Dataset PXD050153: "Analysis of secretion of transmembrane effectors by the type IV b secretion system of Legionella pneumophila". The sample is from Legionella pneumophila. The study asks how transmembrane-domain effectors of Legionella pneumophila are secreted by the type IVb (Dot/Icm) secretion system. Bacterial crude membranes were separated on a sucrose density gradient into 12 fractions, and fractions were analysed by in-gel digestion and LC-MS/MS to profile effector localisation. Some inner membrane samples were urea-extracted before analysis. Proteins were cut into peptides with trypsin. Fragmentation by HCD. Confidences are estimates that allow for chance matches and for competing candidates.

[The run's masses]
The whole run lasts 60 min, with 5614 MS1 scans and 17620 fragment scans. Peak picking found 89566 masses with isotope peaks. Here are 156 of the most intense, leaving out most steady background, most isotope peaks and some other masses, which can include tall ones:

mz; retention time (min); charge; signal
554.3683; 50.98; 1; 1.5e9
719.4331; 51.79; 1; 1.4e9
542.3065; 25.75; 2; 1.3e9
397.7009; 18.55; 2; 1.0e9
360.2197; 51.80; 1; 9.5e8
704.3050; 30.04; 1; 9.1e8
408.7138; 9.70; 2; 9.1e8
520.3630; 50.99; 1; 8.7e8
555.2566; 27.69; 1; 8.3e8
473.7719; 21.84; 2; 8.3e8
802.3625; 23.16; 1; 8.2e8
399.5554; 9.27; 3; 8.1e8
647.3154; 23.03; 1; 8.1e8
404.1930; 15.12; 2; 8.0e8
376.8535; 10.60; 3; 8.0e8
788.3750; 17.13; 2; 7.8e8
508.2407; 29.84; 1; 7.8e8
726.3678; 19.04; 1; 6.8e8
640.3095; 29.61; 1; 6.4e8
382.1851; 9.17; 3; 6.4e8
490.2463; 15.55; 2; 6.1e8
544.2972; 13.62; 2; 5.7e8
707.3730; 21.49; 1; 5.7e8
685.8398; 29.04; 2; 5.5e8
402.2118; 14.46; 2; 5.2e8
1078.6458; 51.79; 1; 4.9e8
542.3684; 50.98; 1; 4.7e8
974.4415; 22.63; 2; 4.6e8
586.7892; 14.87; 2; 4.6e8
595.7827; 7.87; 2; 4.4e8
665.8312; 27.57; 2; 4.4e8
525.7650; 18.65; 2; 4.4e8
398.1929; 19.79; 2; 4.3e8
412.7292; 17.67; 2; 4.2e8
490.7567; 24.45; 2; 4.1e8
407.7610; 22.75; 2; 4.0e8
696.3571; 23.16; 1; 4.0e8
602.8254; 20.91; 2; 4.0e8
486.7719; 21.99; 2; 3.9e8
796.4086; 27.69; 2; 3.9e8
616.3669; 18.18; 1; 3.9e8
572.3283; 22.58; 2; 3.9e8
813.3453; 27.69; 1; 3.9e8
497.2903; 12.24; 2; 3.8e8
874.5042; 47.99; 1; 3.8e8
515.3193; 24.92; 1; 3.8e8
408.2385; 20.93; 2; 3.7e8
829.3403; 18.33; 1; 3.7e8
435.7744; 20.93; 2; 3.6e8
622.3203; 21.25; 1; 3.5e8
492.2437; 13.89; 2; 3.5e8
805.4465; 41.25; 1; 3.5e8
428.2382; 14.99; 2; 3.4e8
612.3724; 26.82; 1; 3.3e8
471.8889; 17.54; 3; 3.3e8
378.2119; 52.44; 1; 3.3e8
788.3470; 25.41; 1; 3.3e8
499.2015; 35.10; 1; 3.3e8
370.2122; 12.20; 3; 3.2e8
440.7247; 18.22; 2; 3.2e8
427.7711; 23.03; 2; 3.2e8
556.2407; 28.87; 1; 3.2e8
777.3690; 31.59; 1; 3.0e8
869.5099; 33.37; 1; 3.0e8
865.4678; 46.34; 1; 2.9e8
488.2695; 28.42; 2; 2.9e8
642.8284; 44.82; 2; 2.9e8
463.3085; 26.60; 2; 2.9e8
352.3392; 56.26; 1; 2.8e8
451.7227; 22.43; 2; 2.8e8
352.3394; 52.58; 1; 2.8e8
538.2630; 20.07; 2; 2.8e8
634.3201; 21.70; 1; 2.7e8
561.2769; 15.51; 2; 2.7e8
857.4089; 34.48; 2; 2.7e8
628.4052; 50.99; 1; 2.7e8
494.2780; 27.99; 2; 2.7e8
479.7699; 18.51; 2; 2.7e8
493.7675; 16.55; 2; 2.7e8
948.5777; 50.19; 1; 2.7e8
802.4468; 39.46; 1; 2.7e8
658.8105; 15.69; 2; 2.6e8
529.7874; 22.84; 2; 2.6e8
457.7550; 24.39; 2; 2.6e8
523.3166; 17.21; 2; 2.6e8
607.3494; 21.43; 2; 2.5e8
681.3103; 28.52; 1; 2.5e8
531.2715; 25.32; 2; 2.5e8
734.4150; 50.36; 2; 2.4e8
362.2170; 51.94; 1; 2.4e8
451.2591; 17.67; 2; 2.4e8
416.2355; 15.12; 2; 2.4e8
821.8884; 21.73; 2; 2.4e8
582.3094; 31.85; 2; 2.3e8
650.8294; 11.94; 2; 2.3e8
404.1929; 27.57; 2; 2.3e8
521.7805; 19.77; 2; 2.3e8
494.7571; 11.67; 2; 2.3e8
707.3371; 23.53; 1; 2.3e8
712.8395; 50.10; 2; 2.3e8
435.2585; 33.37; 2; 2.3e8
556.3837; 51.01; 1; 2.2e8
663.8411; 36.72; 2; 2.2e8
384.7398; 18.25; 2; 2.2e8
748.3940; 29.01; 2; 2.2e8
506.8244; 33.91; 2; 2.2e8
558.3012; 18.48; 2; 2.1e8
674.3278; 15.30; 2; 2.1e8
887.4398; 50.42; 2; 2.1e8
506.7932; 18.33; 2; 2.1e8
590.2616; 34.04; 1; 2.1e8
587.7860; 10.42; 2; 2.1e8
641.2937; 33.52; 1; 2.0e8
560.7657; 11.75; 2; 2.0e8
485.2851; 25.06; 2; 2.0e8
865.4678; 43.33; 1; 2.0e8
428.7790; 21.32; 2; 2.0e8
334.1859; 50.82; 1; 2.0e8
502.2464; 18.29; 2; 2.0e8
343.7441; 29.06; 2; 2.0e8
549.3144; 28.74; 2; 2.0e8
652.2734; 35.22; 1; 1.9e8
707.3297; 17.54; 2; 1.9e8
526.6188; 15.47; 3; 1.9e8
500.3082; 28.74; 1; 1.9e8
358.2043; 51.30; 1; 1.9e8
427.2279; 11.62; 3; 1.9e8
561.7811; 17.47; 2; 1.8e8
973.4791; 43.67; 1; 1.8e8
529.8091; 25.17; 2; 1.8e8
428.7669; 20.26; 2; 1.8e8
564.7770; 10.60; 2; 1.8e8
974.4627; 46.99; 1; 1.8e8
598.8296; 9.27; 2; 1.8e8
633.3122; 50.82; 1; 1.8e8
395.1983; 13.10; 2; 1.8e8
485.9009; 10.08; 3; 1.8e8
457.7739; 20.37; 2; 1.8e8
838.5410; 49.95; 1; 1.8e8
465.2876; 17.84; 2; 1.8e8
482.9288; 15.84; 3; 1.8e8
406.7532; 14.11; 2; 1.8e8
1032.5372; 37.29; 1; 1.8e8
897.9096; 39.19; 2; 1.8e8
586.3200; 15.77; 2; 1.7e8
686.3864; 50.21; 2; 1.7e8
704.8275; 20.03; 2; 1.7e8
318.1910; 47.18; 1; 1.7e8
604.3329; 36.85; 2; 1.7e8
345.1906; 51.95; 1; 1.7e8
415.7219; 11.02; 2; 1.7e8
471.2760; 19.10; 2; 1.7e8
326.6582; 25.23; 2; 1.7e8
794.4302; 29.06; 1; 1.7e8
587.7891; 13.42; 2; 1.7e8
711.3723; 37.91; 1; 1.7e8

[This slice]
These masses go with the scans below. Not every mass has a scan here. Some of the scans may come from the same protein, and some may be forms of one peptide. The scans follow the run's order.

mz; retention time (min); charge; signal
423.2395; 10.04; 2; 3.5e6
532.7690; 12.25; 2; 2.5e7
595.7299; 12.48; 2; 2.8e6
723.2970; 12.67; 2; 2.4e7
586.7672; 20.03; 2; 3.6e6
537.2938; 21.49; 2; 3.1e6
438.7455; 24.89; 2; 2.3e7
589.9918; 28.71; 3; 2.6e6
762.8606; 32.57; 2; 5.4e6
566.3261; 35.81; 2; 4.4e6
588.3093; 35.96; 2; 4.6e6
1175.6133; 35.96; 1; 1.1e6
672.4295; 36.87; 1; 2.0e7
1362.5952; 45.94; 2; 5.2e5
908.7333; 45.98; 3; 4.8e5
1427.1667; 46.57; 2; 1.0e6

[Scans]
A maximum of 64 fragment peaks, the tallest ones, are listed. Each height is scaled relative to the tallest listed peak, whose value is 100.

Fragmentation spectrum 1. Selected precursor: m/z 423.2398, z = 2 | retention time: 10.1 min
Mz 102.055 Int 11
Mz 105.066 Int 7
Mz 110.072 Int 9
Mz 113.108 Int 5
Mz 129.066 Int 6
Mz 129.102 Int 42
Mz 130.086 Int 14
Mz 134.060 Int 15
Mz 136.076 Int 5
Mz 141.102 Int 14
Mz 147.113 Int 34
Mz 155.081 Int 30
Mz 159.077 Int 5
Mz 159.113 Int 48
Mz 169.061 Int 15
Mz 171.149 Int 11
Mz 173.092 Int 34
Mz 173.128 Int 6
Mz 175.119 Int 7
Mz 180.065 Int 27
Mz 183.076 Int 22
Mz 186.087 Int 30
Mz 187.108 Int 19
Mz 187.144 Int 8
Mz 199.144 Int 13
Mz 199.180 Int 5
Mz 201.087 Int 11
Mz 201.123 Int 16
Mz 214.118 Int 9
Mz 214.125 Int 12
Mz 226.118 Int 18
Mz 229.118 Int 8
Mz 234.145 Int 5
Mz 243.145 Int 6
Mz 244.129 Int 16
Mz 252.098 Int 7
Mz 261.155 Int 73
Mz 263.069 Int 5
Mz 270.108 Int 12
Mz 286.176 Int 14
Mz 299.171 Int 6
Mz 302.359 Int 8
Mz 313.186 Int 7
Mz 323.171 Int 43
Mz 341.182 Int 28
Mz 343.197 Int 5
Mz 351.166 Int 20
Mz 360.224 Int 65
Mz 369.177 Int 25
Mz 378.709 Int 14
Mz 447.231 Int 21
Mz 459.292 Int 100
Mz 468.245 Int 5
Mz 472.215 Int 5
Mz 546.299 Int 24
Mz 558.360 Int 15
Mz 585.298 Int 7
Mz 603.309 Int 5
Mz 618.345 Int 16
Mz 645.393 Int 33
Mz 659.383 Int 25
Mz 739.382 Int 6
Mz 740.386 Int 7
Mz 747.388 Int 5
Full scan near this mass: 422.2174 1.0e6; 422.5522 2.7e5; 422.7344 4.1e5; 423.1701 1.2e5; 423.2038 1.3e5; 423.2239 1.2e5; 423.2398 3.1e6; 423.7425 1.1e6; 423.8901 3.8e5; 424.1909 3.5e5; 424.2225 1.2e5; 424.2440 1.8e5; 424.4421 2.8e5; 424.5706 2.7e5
Ions assigned: 147.113 is y1 +K, 261.155 is y2 +N, 360.224 is y3 +V, 459.292 is y4 +V, 558.360 is y5 +V, 645.393 is y6 +S, 201.087 is b2 +EA, 129.102 is y1-H2O, 130.086 is y1-NH3, 243.145 is y2-H2O, 244.129 is y2-NH3, 343.197 is y3-NH3, 183.076 is b2-H2O, 270.108 is b3-H2O, 369.177 is b4-H2O, 468.245 is b5-H2O, 102.055 is a1, 173.092 is a2, 159.077 is internal AS, 159.113 is internal SV-CO, 171.149 is internal VV-CO, 187.108 is internal SV, 199.144 is internal VV, 214.118 is internal VN, 286.176 is internal SVV, 313.186 is internal VVN
Rank 1: EASVVVNK
Conf.: 0.99

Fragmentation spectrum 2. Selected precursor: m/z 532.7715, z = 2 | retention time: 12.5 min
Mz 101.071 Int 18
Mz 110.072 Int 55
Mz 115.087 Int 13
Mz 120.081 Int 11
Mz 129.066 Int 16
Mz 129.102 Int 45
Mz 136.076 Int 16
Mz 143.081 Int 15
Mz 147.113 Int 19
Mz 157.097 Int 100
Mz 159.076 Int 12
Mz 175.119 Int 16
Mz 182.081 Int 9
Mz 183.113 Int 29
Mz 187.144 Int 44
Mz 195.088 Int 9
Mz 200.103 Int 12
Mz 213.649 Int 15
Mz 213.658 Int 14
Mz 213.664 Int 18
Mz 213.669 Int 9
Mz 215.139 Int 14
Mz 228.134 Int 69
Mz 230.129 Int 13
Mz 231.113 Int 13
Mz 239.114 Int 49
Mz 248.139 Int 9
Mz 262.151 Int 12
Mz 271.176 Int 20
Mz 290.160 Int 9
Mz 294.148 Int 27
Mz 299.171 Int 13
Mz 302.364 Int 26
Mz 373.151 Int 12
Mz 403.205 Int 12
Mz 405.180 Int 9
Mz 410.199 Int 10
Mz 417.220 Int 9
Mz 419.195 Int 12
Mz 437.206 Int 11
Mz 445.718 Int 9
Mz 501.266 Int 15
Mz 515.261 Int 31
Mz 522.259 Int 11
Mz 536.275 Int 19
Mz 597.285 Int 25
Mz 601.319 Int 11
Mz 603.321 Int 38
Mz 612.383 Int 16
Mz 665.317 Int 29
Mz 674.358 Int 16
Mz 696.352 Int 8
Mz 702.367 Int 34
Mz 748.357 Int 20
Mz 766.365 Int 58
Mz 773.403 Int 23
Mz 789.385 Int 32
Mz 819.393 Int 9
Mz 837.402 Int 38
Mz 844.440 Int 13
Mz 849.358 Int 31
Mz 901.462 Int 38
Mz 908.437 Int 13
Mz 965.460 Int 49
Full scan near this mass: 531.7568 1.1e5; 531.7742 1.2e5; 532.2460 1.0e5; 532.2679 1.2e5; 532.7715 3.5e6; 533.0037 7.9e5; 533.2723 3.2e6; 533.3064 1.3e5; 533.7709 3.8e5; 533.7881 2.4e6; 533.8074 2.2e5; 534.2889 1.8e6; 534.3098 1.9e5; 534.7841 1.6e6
Ions assigned: 147.113 is y1 +K, 294.148 is y2 +M[+15.9949], 437.206 is y3 +E[+14.0157], 536.275 is y4 +V, 665.317 is y5 +E, 766.365 is y6 +T, 837.402 is y7 +A, 908.437 is y8 +A, 965.460 is y9 +G, 157.097 is b2 +VG, 228.134 is b3 +A, 299.171 is b4 +A, 419.195 is y3-H2O, 601.319 is y5-CH4SO, 702.367 is y6-CH4SO, 748.357 is y6-H2O, 773.403 is y7-CH4SO, 819.393 is y7-H2O, 410.199 is y7-H2O++, 844.440 is y8-CH4SO, 445.718 is y8-H2O++, 901.462 is y9-CH4SO, 129.102 is a2, 271.176 is a4, 200.103 is internal GAA
Rank 1: VGAATEVE[+14.0157]M[+15.9949]K
Conf.: 0.85
Lower-ranked matches: VGAATE[+14.0157]VEM[+15.9949]K (0.05)

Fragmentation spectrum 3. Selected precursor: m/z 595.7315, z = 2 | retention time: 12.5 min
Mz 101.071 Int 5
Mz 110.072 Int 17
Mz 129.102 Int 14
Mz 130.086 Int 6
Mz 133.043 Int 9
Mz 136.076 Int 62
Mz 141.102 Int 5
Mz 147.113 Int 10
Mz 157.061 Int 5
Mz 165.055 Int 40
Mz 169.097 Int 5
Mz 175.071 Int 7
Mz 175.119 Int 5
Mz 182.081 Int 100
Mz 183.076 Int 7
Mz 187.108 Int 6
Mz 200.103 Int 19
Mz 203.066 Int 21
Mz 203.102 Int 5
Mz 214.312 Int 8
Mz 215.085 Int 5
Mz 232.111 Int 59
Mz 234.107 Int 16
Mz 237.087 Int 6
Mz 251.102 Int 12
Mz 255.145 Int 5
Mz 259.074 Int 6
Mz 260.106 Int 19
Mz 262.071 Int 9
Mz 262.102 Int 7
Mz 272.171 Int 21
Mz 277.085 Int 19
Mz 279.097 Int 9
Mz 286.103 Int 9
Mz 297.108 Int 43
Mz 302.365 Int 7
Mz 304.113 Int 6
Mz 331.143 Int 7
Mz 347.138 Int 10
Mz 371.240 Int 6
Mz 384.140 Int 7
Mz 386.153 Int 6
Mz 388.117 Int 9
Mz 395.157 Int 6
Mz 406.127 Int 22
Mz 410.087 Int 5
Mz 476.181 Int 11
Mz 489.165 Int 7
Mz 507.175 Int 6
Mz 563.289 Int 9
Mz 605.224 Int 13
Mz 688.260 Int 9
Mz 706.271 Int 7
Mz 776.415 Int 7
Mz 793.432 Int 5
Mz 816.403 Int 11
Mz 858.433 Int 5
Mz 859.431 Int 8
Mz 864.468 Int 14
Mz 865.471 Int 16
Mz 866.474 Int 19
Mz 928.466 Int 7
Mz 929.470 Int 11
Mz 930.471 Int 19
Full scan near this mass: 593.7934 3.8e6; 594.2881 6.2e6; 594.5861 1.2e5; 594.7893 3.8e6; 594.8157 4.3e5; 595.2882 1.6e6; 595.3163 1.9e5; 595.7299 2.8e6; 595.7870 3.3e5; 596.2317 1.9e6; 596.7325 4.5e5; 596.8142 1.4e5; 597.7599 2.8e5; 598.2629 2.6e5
Ions assigned: 182.081 is y1 +Y, 297.108 is y2 +D, 384.140 is y3 +S, 200.103 is b2 +AQ, 347.138 is b3 +M[+15.9949], 476.181 is b4 +E, 605.224 is b5 +E, 706.271 is b6 +T, 279.097 is y2-H2O, 183.076 is b2-NH3, 688.260 is b6-H2O, 286.103 is internal TSD-H2O, 304.113 is internal TSD, 388.117 is internal M[+15.9949]EE-H2O, 406.127 is internal M[+15.9949]EE, 507.175 is internal M[+15.9949]EET, 101.071 is immonium Q, 136.076 is immonium Y
Rank 1: AQM[+15.9949]EETTSDY
Conf.: 0.99

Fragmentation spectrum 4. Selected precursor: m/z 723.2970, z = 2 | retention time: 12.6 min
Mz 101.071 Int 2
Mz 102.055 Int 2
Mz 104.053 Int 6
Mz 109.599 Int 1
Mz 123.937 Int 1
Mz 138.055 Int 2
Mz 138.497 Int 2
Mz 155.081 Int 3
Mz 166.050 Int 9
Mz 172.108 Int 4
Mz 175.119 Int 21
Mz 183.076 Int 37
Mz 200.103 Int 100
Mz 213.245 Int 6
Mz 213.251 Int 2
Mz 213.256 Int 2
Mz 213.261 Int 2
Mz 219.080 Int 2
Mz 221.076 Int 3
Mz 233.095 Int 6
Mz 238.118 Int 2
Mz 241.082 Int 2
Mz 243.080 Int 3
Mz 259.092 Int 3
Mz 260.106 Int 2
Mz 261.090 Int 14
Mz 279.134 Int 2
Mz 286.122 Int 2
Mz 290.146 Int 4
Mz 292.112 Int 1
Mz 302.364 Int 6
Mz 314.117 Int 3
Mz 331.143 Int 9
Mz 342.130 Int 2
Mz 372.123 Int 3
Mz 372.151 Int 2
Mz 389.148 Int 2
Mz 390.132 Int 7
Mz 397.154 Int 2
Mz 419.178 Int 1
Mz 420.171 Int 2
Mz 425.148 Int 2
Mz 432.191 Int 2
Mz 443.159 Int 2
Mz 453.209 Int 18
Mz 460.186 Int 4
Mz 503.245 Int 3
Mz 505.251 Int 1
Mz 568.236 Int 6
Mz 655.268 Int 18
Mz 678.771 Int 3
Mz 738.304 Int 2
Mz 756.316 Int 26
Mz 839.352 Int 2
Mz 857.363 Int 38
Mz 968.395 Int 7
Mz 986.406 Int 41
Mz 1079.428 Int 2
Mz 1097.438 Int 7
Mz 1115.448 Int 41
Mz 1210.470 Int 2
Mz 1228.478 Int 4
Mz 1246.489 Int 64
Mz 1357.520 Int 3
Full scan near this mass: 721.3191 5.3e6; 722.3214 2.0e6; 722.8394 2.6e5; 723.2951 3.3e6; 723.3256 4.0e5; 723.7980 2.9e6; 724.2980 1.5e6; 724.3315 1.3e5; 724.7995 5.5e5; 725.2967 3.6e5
Ions assigned: 175.119 is y1 +R, 290.146 is y2 +D, 453.209 is y3 +Y, 568.236 is y4 +D, 655.268 is y5 +S, 756.316 is y6 +T, 857.363 is y7 +T, 986.406 is y8 +E, 1115.448 is y9 +E, 1246.489 is y10 +M, 200.103 is b2 +AQ, 331.143 is b3 +M, 460.186 is b4 +E, 738.304 is y6-H2O, 839.352 is y7-H2O, 968.395 is y8-H2O, 1097.438 is y9-H2O, 1228.478 is y10-H2O, 1357.520 is y11-NH3, 678.771 is y11-H2O++, 183.076 is b2-NH3, 314.117 is b3-NH3, 443.159 is b4-NH3, 172.108 is a2, 432.191 is a4, 233.095 is internal ME-CO, 241.082 is internal EE-H2O, 243.080 is internal ME-H2O, 259.092 is internal EE, 260.106 is internal QM, 261.090 is internal ME, 372.123 is internal MEE-H2O, 389.148 is internal QME, 390.132 is internal MEE, 419.178 is internal ETTS, 101.071 is immonium Q, 102.055 is immonium E, 104.053 is immonium M
Rank 1: AQMEETTSDYDR
Conf.: 0.99

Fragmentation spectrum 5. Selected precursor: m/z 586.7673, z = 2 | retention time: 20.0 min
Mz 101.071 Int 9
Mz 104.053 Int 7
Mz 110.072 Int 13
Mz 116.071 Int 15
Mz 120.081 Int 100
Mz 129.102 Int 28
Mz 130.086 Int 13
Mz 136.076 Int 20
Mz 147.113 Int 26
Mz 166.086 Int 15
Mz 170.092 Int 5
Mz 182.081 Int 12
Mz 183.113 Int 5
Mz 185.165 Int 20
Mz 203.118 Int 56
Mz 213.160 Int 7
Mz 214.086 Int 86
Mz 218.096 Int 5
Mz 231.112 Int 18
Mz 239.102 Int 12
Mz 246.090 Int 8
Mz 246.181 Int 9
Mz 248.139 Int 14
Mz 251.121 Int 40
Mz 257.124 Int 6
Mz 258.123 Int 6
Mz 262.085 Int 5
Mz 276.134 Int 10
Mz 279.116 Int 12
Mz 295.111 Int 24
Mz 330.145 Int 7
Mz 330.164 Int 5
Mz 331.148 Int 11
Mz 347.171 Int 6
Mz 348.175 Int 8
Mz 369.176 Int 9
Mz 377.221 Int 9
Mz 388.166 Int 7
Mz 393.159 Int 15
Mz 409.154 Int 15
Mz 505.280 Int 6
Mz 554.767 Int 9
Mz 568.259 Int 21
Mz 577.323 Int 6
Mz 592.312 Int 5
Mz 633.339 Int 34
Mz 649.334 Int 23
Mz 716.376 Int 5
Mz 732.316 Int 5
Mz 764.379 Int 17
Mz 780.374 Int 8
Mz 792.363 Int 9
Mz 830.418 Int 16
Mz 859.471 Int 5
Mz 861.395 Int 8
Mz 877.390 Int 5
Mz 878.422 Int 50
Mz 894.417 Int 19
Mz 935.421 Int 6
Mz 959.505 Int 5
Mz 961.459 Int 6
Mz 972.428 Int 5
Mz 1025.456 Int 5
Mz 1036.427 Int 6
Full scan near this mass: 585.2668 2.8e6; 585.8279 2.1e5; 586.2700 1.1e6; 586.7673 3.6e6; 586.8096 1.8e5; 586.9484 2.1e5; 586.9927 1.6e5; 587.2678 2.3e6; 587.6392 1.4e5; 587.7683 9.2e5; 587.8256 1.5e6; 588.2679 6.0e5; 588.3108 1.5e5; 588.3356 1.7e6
Ions assigned: 147.113 is y1 +K, 246.181 is y2 +V, 377.221 is y3 +M, 505.280 is y4 +Q, 633.339 is y6 +GA, 764.379 is y7 +M, 878.422 is y8 +N, 1025.456 is y9 +M[+15.9949], 295.111 is b2 +FM[+15.9949], 409.154 is b3 +N, 129.102 is y1-H2O, 130.086 is y1-NH3, 861.395 is y8-NH3, 961.459 is y9-CH4SO, 231.112 is b2-CH4SO, 732.316 is b7-CH4SO, 554.767 is parent-CH4SO++, 257.124 is internal GAQ, 388.166 is internal MGAQ, 101.071 is immonium Q, 104.053 is immonium M, 120.081 is immonium F
Rank 1: FM[+15.9949]NMGAQMVK
Conf.: 0.80
Lower-ranked matches: FMNM[+15.9949]GAQMVK (0.20)

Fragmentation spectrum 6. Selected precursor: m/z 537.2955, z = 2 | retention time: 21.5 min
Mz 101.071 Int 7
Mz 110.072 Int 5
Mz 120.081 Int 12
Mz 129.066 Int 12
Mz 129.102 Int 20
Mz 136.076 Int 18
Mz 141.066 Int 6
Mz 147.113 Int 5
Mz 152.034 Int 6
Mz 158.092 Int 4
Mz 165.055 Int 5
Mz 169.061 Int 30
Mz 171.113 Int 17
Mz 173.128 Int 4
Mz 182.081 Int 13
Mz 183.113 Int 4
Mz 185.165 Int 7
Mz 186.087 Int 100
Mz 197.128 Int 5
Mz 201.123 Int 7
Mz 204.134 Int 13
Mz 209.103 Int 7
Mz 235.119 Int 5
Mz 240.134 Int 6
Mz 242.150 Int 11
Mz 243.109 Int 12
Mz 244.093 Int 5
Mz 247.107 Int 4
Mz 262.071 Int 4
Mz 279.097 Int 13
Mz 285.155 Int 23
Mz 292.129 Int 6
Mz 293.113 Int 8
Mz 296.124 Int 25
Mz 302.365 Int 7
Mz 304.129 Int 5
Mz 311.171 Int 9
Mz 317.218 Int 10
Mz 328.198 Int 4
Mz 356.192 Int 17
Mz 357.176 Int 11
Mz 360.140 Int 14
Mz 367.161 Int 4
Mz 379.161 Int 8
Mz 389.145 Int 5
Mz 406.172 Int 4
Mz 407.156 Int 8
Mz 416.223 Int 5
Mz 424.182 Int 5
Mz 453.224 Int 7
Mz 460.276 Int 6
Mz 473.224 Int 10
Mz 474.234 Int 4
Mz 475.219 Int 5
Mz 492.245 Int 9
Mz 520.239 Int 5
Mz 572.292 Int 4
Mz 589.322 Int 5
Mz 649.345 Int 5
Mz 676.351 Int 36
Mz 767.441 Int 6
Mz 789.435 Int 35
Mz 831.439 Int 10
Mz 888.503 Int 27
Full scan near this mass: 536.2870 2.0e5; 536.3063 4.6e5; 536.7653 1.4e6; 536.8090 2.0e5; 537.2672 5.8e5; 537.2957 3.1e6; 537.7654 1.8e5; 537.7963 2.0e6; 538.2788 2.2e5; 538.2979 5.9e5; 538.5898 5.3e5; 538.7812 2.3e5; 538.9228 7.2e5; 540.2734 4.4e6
Ions assigned: 147.113 is y1 +K, 204.134 is y2 +G, 317.218 is y3 +I, 460.276 is y4 +E[+14.0157], 589.322 is y5 +E, 676.351 is y6 +S, 789.435 is y7 +I, 888.503 is y8 +V, 186.087 is b2 +GQ, 285.155 is b3 +V, 129.102 is y1-H2O, 572.292 is y5-NH3, 169.061 is b2-NH3, 158.092 is a2, 171.113 is internal IG, 173.128 is internal IS-CO, 183.113 is internal IS-H2O, 201.123 is internal IS, 360.140 is internal SEE[+14.0157], 473.224 is internal ISEE[+14.0157], 101.071 is immonium Q
Rank 1: GQVISEE[+14.0157]IGK
Conf.: 0.85

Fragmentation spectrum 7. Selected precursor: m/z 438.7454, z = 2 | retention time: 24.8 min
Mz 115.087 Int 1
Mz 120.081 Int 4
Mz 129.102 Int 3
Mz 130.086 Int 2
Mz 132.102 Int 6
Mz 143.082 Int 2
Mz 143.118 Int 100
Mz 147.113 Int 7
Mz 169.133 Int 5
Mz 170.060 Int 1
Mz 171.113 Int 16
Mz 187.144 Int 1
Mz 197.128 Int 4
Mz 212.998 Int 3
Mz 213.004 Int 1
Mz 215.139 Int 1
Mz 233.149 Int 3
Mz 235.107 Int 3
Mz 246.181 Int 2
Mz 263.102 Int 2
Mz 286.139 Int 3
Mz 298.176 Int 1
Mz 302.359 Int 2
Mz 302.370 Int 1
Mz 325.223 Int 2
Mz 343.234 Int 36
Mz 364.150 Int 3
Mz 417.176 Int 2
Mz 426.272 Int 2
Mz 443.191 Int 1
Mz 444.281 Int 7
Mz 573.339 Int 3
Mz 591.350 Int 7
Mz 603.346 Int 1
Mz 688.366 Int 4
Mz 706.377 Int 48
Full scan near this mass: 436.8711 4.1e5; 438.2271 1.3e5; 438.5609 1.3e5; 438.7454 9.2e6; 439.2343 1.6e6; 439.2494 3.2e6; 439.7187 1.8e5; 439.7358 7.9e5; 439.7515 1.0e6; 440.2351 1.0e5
Ions assigned: 147.113 is y1 +K, 246.181 is y2 +V, 343.234 is y3 +P, 444.281 is y4 +T, 591.350 is y5 +F, 706.377 is y6 +D, 171.113 is b2 +GI, 286.139 is b3 +D, 129.102 is y1-H2O, 130.086 is y1-NH3, 325.223 is y3-H2O, 426.272 is y4-H2O, 573.339 is y5-H2O, 688.366 is y6-H2O, 143.118 is a2, 169.133 is internal PV-CO, 197.128 is internal PV, 235.107 is internal DF-CO, 263.102 is internal DF, 298.176 is internal TPV, 364.150 is internal DFT, 120.081 is immonium F
Rank 1: GIDFTPVK
Conf.: 0.99

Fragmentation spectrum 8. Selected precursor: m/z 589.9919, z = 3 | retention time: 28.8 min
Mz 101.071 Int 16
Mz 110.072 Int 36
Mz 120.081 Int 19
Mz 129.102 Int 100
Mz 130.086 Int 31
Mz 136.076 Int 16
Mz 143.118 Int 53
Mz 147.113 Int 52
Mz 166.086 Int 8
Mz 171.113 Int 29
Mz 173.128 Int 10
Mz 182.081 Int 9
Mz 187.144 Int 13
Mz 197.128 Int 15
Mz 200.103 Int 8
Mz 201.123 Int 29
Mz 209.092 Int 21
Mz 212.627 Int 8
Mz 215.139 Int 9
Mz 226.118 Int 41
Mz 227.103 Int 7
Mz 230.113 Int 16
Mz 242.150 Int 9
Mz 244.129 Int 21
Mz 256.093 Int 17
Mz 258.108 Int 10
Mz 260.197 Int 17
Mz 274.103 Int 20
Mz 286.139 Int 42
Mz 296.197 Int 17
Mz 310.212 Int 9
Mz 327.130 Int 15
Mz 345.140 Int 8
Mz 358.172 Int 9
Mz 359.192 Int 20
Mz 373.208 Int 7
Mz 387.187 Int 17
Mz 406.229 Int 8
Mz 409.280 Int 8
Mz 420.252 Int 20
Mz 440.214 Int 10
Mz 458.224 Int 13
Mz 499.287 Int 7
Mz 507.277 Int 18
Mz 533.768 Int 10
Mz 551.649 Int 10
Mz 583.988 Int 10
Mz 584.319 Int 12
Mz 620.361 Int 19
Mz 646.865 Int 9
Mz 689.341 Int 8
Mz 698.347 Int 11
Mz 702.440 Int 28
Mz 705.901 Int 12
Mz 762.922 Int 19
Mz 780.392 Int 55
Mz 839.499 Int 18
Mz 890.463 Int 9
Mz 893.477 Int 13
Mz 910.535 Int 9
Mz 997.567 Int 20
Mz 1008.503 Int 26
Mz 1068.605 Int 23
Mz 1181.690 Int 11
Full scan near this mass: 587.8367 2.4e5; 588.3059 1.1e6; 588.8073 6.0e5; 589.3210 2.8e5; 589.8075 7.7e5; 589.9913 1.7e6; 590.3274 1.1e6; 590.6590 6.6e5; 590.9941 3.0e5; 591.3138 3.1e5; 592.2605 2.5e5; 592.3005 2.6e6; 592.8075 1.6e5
Ions assigned: 147.113 is y1 +K, 260.197 is y2 +L, 187.144 is y3++ +L, 702.440 is y6 +ISE, 839.499 is y7 +H, 420.252 is y7++, 910.535 is y8 +A, 997.567 is y9 +S, 499.287 is y9++, 1068.605 is y10 +A, 1181.690 is y11 +L, 705.901 is y13++ +TQ, 762.922 is y14++ +N, 551.649 is y15+++ +K, 244.129 is b2 +DK, 358.172 is b3 +N, 230.113 is b4++ +T, 533.768 is b10++, 698.347 is b13++ +ISE, 129.102 is y1-H2O, 130.086 is y1-NH3, 646.865 is y12-NH3++, 226.118 is b2-H2O, 227.103 is b2-NH3, 689.341 is b13-H2O++, 583.988 is parent-H2O+++, 584.319 is parent-NH3+++, 101.071 is immonium Q, 110.072 is immonium H
Rank 1: DKNTQLASAHISELLK
Conf.: 0.99

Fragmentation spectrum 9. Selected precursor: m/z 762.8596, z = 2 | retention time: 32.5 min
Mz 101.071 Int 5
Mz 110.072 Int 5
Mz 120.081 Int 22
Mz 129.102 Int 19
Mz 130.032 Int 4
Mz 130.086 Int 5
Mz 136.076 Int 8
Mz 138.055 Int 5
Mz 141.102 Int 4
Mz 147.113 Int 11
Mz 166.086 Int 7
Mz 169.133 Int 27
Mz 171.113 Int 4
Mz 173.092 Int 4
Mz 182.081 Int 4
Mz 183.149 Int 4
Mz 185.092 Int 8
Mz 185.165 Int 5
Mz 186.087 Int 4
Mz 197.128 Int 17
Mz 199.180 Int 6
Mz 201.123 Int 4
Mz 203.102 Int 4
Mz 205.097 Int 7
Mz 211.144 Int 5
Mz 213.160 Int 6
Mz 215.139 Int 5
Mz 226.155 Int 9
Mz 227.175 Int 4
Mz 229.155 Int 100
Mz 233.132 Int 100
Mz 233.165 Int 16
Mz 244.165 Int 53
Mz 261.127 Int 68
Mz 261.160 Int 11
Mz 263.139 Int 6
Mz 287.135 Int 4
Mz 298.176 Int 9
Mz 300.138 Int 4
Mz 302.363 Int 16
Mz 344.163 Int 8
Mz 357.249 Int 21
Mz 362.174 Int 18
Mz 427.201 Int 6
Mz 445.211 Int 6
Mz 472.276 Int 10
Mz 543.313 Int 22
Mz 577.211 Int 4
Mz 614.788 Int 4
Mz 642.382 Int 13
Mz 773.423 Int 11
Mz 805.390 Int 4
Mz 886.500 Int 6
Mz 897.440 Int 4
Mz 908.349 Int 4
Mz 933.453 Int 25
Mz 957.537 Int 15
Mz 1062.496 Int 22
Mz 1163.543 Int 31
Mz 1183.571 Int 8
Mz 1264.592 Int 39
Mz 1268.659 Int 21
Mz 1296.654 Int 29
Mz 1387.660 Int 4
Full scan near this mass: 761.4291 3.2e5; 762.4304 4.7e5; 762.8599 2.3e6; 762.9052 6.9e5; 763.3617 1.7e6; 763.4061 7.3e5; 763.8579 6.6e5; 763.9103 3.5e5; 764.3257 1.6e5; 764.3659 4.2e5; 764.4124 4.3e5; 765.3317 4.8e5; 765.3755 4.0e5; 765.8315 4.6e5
Ions assigned: 147.113 is y1 +K, 244.165 is y2 +P, 357.249 is y3 +L, 472.276 is y4 +D, 543.313 is y5 +A, 642.382 is y6 +V, 773.423 is y7 +M, 933.453 is y8 +C[+57.0215], 1062.496 is y9 +E, 1163.543 is y10 +T, 1264.592 is y11 +T, 261.127 is b2 +M[+15.9949]L, 362.174 is b3 +T, 129.102 is y1-H2O, 130.086 is y1-NH3, 226.155 is y2-H2O, 197.128 is b2-CH4SO, 298.176 is b3-CH4SO, 344.163 is b3-H2O, 445.211 is b4-H2O, 233.132 is a2, 171.113 is internal VA, 183.149 is internal LP-CO, 185.092 is internal TT-H2O, 203.102 is internal TT, 211.144 is internal LP, 215.139 is internal LT
Rank 1: M[+15.9949]LTTEC[+57.0215]MVADLPK
Conf.: 0.99

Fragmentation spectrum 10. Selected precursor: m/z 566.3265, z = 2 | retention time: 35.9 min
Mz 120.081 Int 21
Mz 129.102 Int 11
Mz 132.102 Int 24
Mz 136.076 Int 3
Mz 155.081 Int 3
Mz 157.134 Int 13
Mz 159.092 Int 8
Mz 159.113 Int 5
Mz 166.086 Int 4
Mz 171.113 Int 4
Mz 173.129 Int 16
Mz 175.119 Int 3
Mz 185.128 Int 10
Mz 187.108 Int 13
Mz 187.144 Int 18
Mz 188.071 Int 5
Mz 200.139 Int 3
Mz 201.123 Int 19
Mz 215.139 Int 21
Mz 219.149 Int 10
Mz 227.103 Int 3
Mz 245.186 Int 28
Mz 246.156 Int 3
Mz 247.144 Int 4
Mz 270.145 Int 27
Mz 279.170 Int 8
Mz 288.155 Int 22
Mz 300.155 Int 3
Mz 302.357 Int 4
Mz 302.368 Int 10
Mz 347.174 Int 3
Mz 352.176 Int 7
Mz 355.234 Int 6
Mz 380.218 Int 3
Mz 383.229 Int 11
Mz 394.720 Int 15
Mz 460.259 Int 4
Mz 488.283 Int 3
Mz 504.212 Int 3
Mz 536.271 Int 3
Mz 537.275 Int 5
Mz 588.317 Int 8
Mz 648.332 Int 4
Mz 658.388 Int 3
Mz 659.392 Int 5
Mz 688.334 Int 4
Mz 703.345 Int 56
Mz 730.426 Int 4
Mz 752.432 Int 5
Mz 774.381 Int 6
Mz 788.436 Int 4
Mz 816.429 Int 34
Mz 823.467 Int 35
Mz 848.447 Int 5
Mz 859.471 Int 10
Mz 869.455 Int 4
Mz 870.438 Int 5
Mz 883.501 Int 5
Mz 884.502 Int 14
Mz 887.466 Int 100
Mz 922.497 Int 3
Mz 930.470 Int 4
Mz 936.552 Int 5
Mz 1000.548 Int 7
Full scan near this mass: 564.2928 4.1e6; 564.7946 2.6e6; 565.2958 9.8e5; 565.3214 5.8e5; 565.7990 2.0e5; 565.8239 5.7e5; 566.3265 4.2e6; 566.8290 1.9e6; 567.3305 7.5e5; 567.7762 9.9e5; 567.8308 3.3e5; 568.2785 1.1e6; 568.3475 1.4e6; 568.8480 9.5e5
Ions assigned: 132.102 is y1 +L, 245.186 is y2 +I, 200.139 is b2 +KA, 347.174 is b3 +M[+15.9949], 460.259 is b4 +L, 588.317 is b5 +Q, 703.345 is b6 +D, 352.176 is b6++, 816.429 is b7 +I, 887.466 is b8 +A, 1000.548 is b9 +I, 752.432 is b7-CH4SO, 823.467 is b8-CH4SO, 869.455 is b8-H2O, 870.438 is b8-NH3, 936.552 is b9-CH4SO, 788.436 is a7, 859.471 is a8, 300.155 is internal DIA, 504.212 is internal M[+15.9949]LQD
Rank 1: KAM[+15.9949]LQDIAIL
Conf.: 0.99

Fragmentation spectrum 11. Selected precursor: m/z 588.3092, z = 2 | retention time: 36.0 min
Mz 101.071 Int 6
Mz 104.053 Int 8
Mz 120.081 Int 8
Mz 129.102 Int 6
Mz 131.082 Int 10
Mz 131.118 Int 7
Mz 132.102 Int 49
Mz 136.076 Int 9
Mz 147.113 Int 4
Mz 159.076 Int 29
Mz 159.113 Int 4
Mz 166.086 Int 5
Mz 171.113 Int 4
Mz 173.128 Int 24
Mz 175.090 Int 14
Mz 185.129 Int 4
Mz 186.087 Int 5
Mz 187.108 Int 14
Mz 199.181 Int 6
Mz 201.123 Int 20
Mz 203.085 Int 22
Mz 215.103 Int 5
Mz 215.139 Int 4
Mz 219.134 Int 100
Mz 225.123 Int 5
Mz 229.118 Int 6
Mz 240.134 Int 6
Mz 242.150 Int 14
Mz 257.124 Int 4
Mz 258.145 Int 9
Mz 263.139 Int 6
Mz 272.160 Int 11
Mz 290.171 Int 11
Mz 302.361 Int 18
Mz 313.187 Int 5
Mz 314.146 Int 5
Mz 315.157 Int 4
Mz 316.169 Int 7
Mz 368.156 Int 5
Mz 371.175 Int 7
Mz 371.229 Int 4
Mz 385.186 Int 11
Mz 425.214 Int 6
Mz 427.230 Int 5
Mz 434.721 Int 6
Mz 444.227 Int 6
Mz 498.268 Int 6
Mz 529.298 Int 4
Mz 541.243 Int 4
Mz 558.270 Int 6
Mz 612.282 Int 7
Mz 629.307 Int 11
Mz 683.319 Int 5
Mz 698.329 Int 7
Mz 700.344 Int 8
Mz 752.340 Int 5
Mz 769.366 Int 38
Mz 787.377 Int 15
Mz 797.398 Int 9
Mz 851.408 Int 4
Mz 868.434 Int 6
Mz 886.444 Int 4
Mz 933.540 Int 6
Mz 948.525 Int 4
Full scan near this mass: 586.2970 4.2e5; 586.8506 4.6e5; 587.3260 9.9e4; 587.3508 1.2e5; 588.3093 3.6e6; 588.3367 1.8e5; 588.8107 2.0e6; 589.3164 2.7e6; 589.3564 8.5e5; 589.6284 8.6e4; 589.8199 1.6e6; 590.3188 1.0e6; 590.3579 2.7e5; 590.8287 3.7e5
Ions assigned: 132.102 is y1 +L, 219.134 is y2 +S, 290.171 is y3 +A, 203.085 is b2 +MA, 316.169 is b3 +L, 444.227 is b4 +Q, 558.270 is b5 +N, 629.307 is b6 +A, 700.344 is b7 +A, 787.377 is b8 +S, 886.444 is b9 +V, 201.123 is y2-H2O, 272.160 is y3-H2O, 371.229 is y4-H2O, 529.298 is y6-H2O, 541.243 is b5-NH3, 612.282 is b6-NH3, 683.319 is b7-NH3, 769.366 is b8-H2O, 868.434 is b9-H2O, 175.090 is a2, 131.082 is internal AS-CO, 159.076 is internal AS, 159.113 is internal SV-CO, 171.113 is internal VA, 185.129 is internal AL, 186.087 is internal NA, 187.108 is internal SV, 240.134 is internal ASV-H2O, 242.150 is internal LQ, 257.124 is internal NAA, 258.145 is internal ASV, 313.187 is internal ALQ, 314.146 is internal QNA, 385.186 is internal QNAA, 427.230 is internal ALQN, 101.071 is immonium Q, 104.053 is immonium M
Rank 1: MALQNAASVASL
Conf.: 0.99

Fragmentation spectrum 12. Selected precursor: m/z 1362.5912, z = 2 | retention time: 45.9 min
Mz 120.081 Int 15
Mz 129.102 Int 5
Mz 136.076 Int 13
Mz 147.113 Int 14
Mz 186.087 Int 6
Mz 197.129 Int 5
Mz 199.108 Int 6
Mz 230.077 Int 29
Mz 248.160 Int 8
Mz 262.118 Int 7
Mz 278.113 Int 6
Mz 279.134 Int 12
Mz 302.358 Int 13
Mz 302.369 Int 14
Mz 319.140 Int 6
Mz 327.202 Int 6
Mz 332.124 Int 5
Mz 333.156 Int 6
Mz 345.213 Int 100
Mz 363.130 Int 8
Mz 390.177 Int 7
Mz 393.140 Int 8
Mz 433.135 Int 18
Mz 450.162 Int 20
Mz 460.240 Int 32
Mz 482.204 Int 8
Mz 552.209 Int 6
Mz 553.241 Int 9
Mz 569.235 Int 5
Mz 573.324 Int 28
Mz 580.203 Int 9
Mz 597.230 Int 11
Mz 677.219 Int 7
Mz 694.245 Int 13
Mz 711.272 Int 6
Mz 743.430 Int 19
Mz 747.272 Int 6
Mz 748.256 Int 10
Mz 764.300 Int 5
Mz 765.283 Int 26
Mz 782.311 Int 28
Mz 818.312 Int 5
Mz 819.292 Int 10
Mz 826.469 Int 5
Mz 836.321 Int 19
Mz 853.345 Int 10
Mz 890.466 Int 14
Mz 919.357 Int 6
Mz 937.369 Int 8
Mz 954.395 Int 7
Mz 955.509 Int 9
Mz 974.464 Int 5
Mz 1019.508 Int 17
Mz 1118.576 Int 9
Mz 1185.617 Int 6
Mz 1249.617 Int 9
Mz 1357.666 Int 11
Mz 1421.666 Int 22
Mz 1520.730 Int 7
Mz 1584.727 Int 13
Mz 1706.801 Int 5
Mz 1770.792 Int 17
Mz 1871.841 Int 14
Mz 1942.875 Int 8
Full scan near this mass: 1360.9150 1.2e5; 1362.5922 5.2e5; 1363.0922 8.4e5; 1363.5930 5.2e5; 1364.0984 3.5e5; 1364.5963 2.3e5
Ions assigned: 147.113 is y1 +K, 248.160 is y2 +T, 345.213 is y3 +P, 460.240 is y4 +D, 573.324 is y5 +L, 743.430 is y7 +GI, 890.466 is y8 +M[+15.9949], 1019.508 is y9 +E, 1118.576 is y10 +V, 1249.617 is y11 +M, 1421.666 is y13 +GD, 1584.727 is y14 +Y, 1770.792 is y16 +GE, 1871.841 is y17 +T, 1942.875 is y18 +A, 230.077 is b2 +DN, 393.140 is b3 +Y, 450.162 is b4 +G, 597.230 is b5 +F, 711.272 is b6 +N, 782.311 is b7 +A, 853.345 is b8 +A, 954.395 is b9 +T, 129.102 is y1-H2O, 327.202 is y3-H2O, 826.469 is y8-CH4SO, 955.509 is y9-CH4SO, 1185.617 is y11-CH4SO, 1357.666 is y13-CH4SO, 1520.730 is y14-CH4SO, 1706.801 is y16-CH4SO, 433.135 is b4-NH3, 580.203 is b5-NH3, 694.245 is b6-NH3, 764.300 is b7-H2O, 765.283 is b7-NH3, 836.321 is b8-NH3, 937.369 is b9-NH3, 569.235 is a5, 186.087 is internal NA, 199.108 is internal PT, 262.118 is internal FN, 278.113 is internal NY, 319.140 is internal GFN, 333.156 is internal FNA, 390.177 is internal GFNA, 482.204 is internal NYGF, 120.081 is immonium F, 136.076 is immonium Y
Rank 1: DNYGFNAATGEYGDMVEM[+15.9949]GILDPTK
Conf.: 0.98

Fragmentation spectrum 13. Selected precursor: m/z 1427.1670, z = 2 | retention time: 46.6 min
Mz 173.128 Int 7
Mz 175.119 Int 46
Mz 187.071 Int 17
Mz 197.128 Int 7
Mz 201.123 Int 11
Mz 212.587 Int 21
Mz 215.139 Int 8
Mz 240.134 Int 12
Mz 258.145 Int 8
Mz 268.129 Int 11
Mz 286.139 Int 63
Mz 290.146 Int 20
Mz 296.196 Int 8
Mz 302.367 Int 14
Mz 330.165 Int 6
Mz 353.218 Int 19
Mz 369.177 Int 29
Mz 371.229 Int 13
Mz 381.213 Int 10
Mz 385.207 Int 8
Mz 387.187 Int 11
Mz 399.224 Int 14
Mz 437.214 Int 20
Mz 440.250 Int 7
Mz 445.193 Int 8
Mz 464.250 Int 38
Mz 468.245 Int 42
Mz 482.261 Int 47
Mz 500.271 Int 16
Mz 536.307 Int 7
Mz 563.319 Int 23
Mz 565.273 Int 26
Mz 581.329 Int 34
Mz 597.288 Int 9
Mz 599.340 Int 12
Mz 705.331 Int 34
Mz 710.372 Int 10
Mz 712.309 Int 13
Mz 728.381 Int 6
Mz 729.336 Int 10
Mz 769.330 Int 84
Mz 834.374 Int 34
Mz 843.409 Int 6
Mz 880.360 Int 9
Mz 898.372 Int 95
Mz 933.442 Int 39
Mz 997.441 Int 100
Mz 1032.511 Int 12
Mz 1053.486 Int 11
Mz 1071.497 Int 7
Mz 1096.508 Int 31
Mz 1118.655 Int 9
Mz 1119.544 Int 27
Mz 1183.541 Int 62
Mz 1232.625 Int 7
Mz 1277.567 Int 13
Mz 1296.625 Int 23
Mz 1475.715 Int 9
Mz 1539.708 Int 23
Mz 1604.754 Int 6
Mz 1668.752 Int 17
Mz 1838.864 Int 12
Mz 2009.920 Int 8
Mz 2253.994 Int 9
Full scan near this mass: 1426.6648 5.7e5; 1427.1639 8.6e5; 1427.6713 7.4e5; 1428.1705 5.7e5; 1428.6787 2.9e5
Ions assigned: 175.119 is y1 +R, 290.146 is y2 +D, 437.214 is y3 +F, 565.273 is y4 +Q, 712.309 is y5 +M[+15.9949], 769.330 is y6 +G, 898.372 is y7 +E, 997.441 is y8 +V, 1096.508 is y9 +V, 1183.541 is y10 +S, 1296.625 is y11 +L, 1539.708 is y13 +NE, 1668.752 is y14 +E, 1838.864 is y16 +GL, 2009.920 is y18 +GN, 2253.994 is y20 +ED, 187.071 is b2 +EG, 286.139 is b3 +V, 399.224 is b4 +I, 500.271 is b5 +T, 599.340 is b6 +V, 728.381 is b7 +E, 843.409 is b8 +D, 1071.497 is b11 +GNG, 705.331 is y6-CH4SO, 834.374 is y7-CH4SO, 880.360 is y7-H2O, 933.442 is y8-CH4SO, 1032.511 is y9-CH4SO, 1119.544 is y10-CH4SO, 1232.625 is y11-CH4SO, 1475.715 is y13-CH4SO, 1604.754 is y14-CH4SO, 268.129 is b3-H2O, 381.213 is b4-H2O, 482.261 is b5-H2O, 581.329 is b6-H2O, 710.372 is b7-H2O, 1053.486 is b11-H2O, 258.145 is a3, 371.229 is a4, 173.128 is internal TV-CO, 197.128 is internal IT-H2O, 201.123 is internal TV, 215.139 is internal IT, 330.165 is internal TVE, 385.207 is internal VVEG, 445.193 is internal TVED
Rank 1: EGVITVEDGNGLENELSVVEGM[+15.9949]QFDR at M+1
Conf.: 0.99

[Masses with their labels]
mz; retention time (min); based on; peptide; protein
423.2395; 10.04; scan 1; EASVVVNK; groEL
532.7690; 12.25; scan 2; VGAATEVE[+14.0157]M[+15.9949]K (site uncertain); groEL
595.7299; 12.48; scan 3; AQM[+15.9949]EETTSDY; groEL
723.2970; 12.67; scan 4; AQMEETTSDYDR; groEL
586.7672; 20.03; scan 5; FM[+15.9949]NMGAQMVK (site uncertain); groEL
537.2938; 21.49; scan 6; GQVISEE[+14.0157]IGK; groEL
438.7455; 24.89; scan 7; GIDFTPVK; DUF4381 domain-containing protein (A0AAN5PHX7)
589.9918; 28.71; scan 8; DKNTQLASAHISELLK; DUF4381 domain-containing protein (A0AAN5PHX7)
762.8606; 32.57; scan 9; M[+15.9949]LTTEC[+57.0215]MVADLPK; groEL
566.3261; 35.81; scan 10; KAM[+15.9949]LQDIAIL; groEL
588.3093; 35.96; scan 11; MALQNAASVASL; groEL
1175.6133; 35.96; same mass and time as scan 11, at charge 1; MALQNAASVASL; groEL
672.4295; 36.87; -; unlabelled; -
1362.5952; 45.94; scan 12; DNYGFNAATGEYGDMVEM[+15.9949]GILDPTK; groEL
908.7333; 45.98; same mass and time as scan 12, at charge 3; DNYGFNAATGEYGDMVEM[+15.9949]GILDPTK; groEL
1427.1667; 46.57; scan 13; EGVITVEDGNGLENELSVVEGM[+15.9949]QFDR at M+1; groEL

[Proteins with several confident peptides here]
- Scans 1, 2, 3, 4, 5, 6, 9, 10, 11, 12 and 13: 11 peptides of Chaperonin GroEL (groEL, Q5ZXP3). These scans cover residues 65-74, 171-196, 285-294, 297-306, 350-361, 380-389, 460-467, 473-497 and 501-525 of its 548 residues.
- Scans 7 and 8: 2 peptides of DUF4381 domain-containing protein (JBJ86_04015, A0AAN5PHX7). These scans cover residues 73-88 and 118-125 of its 161 residues.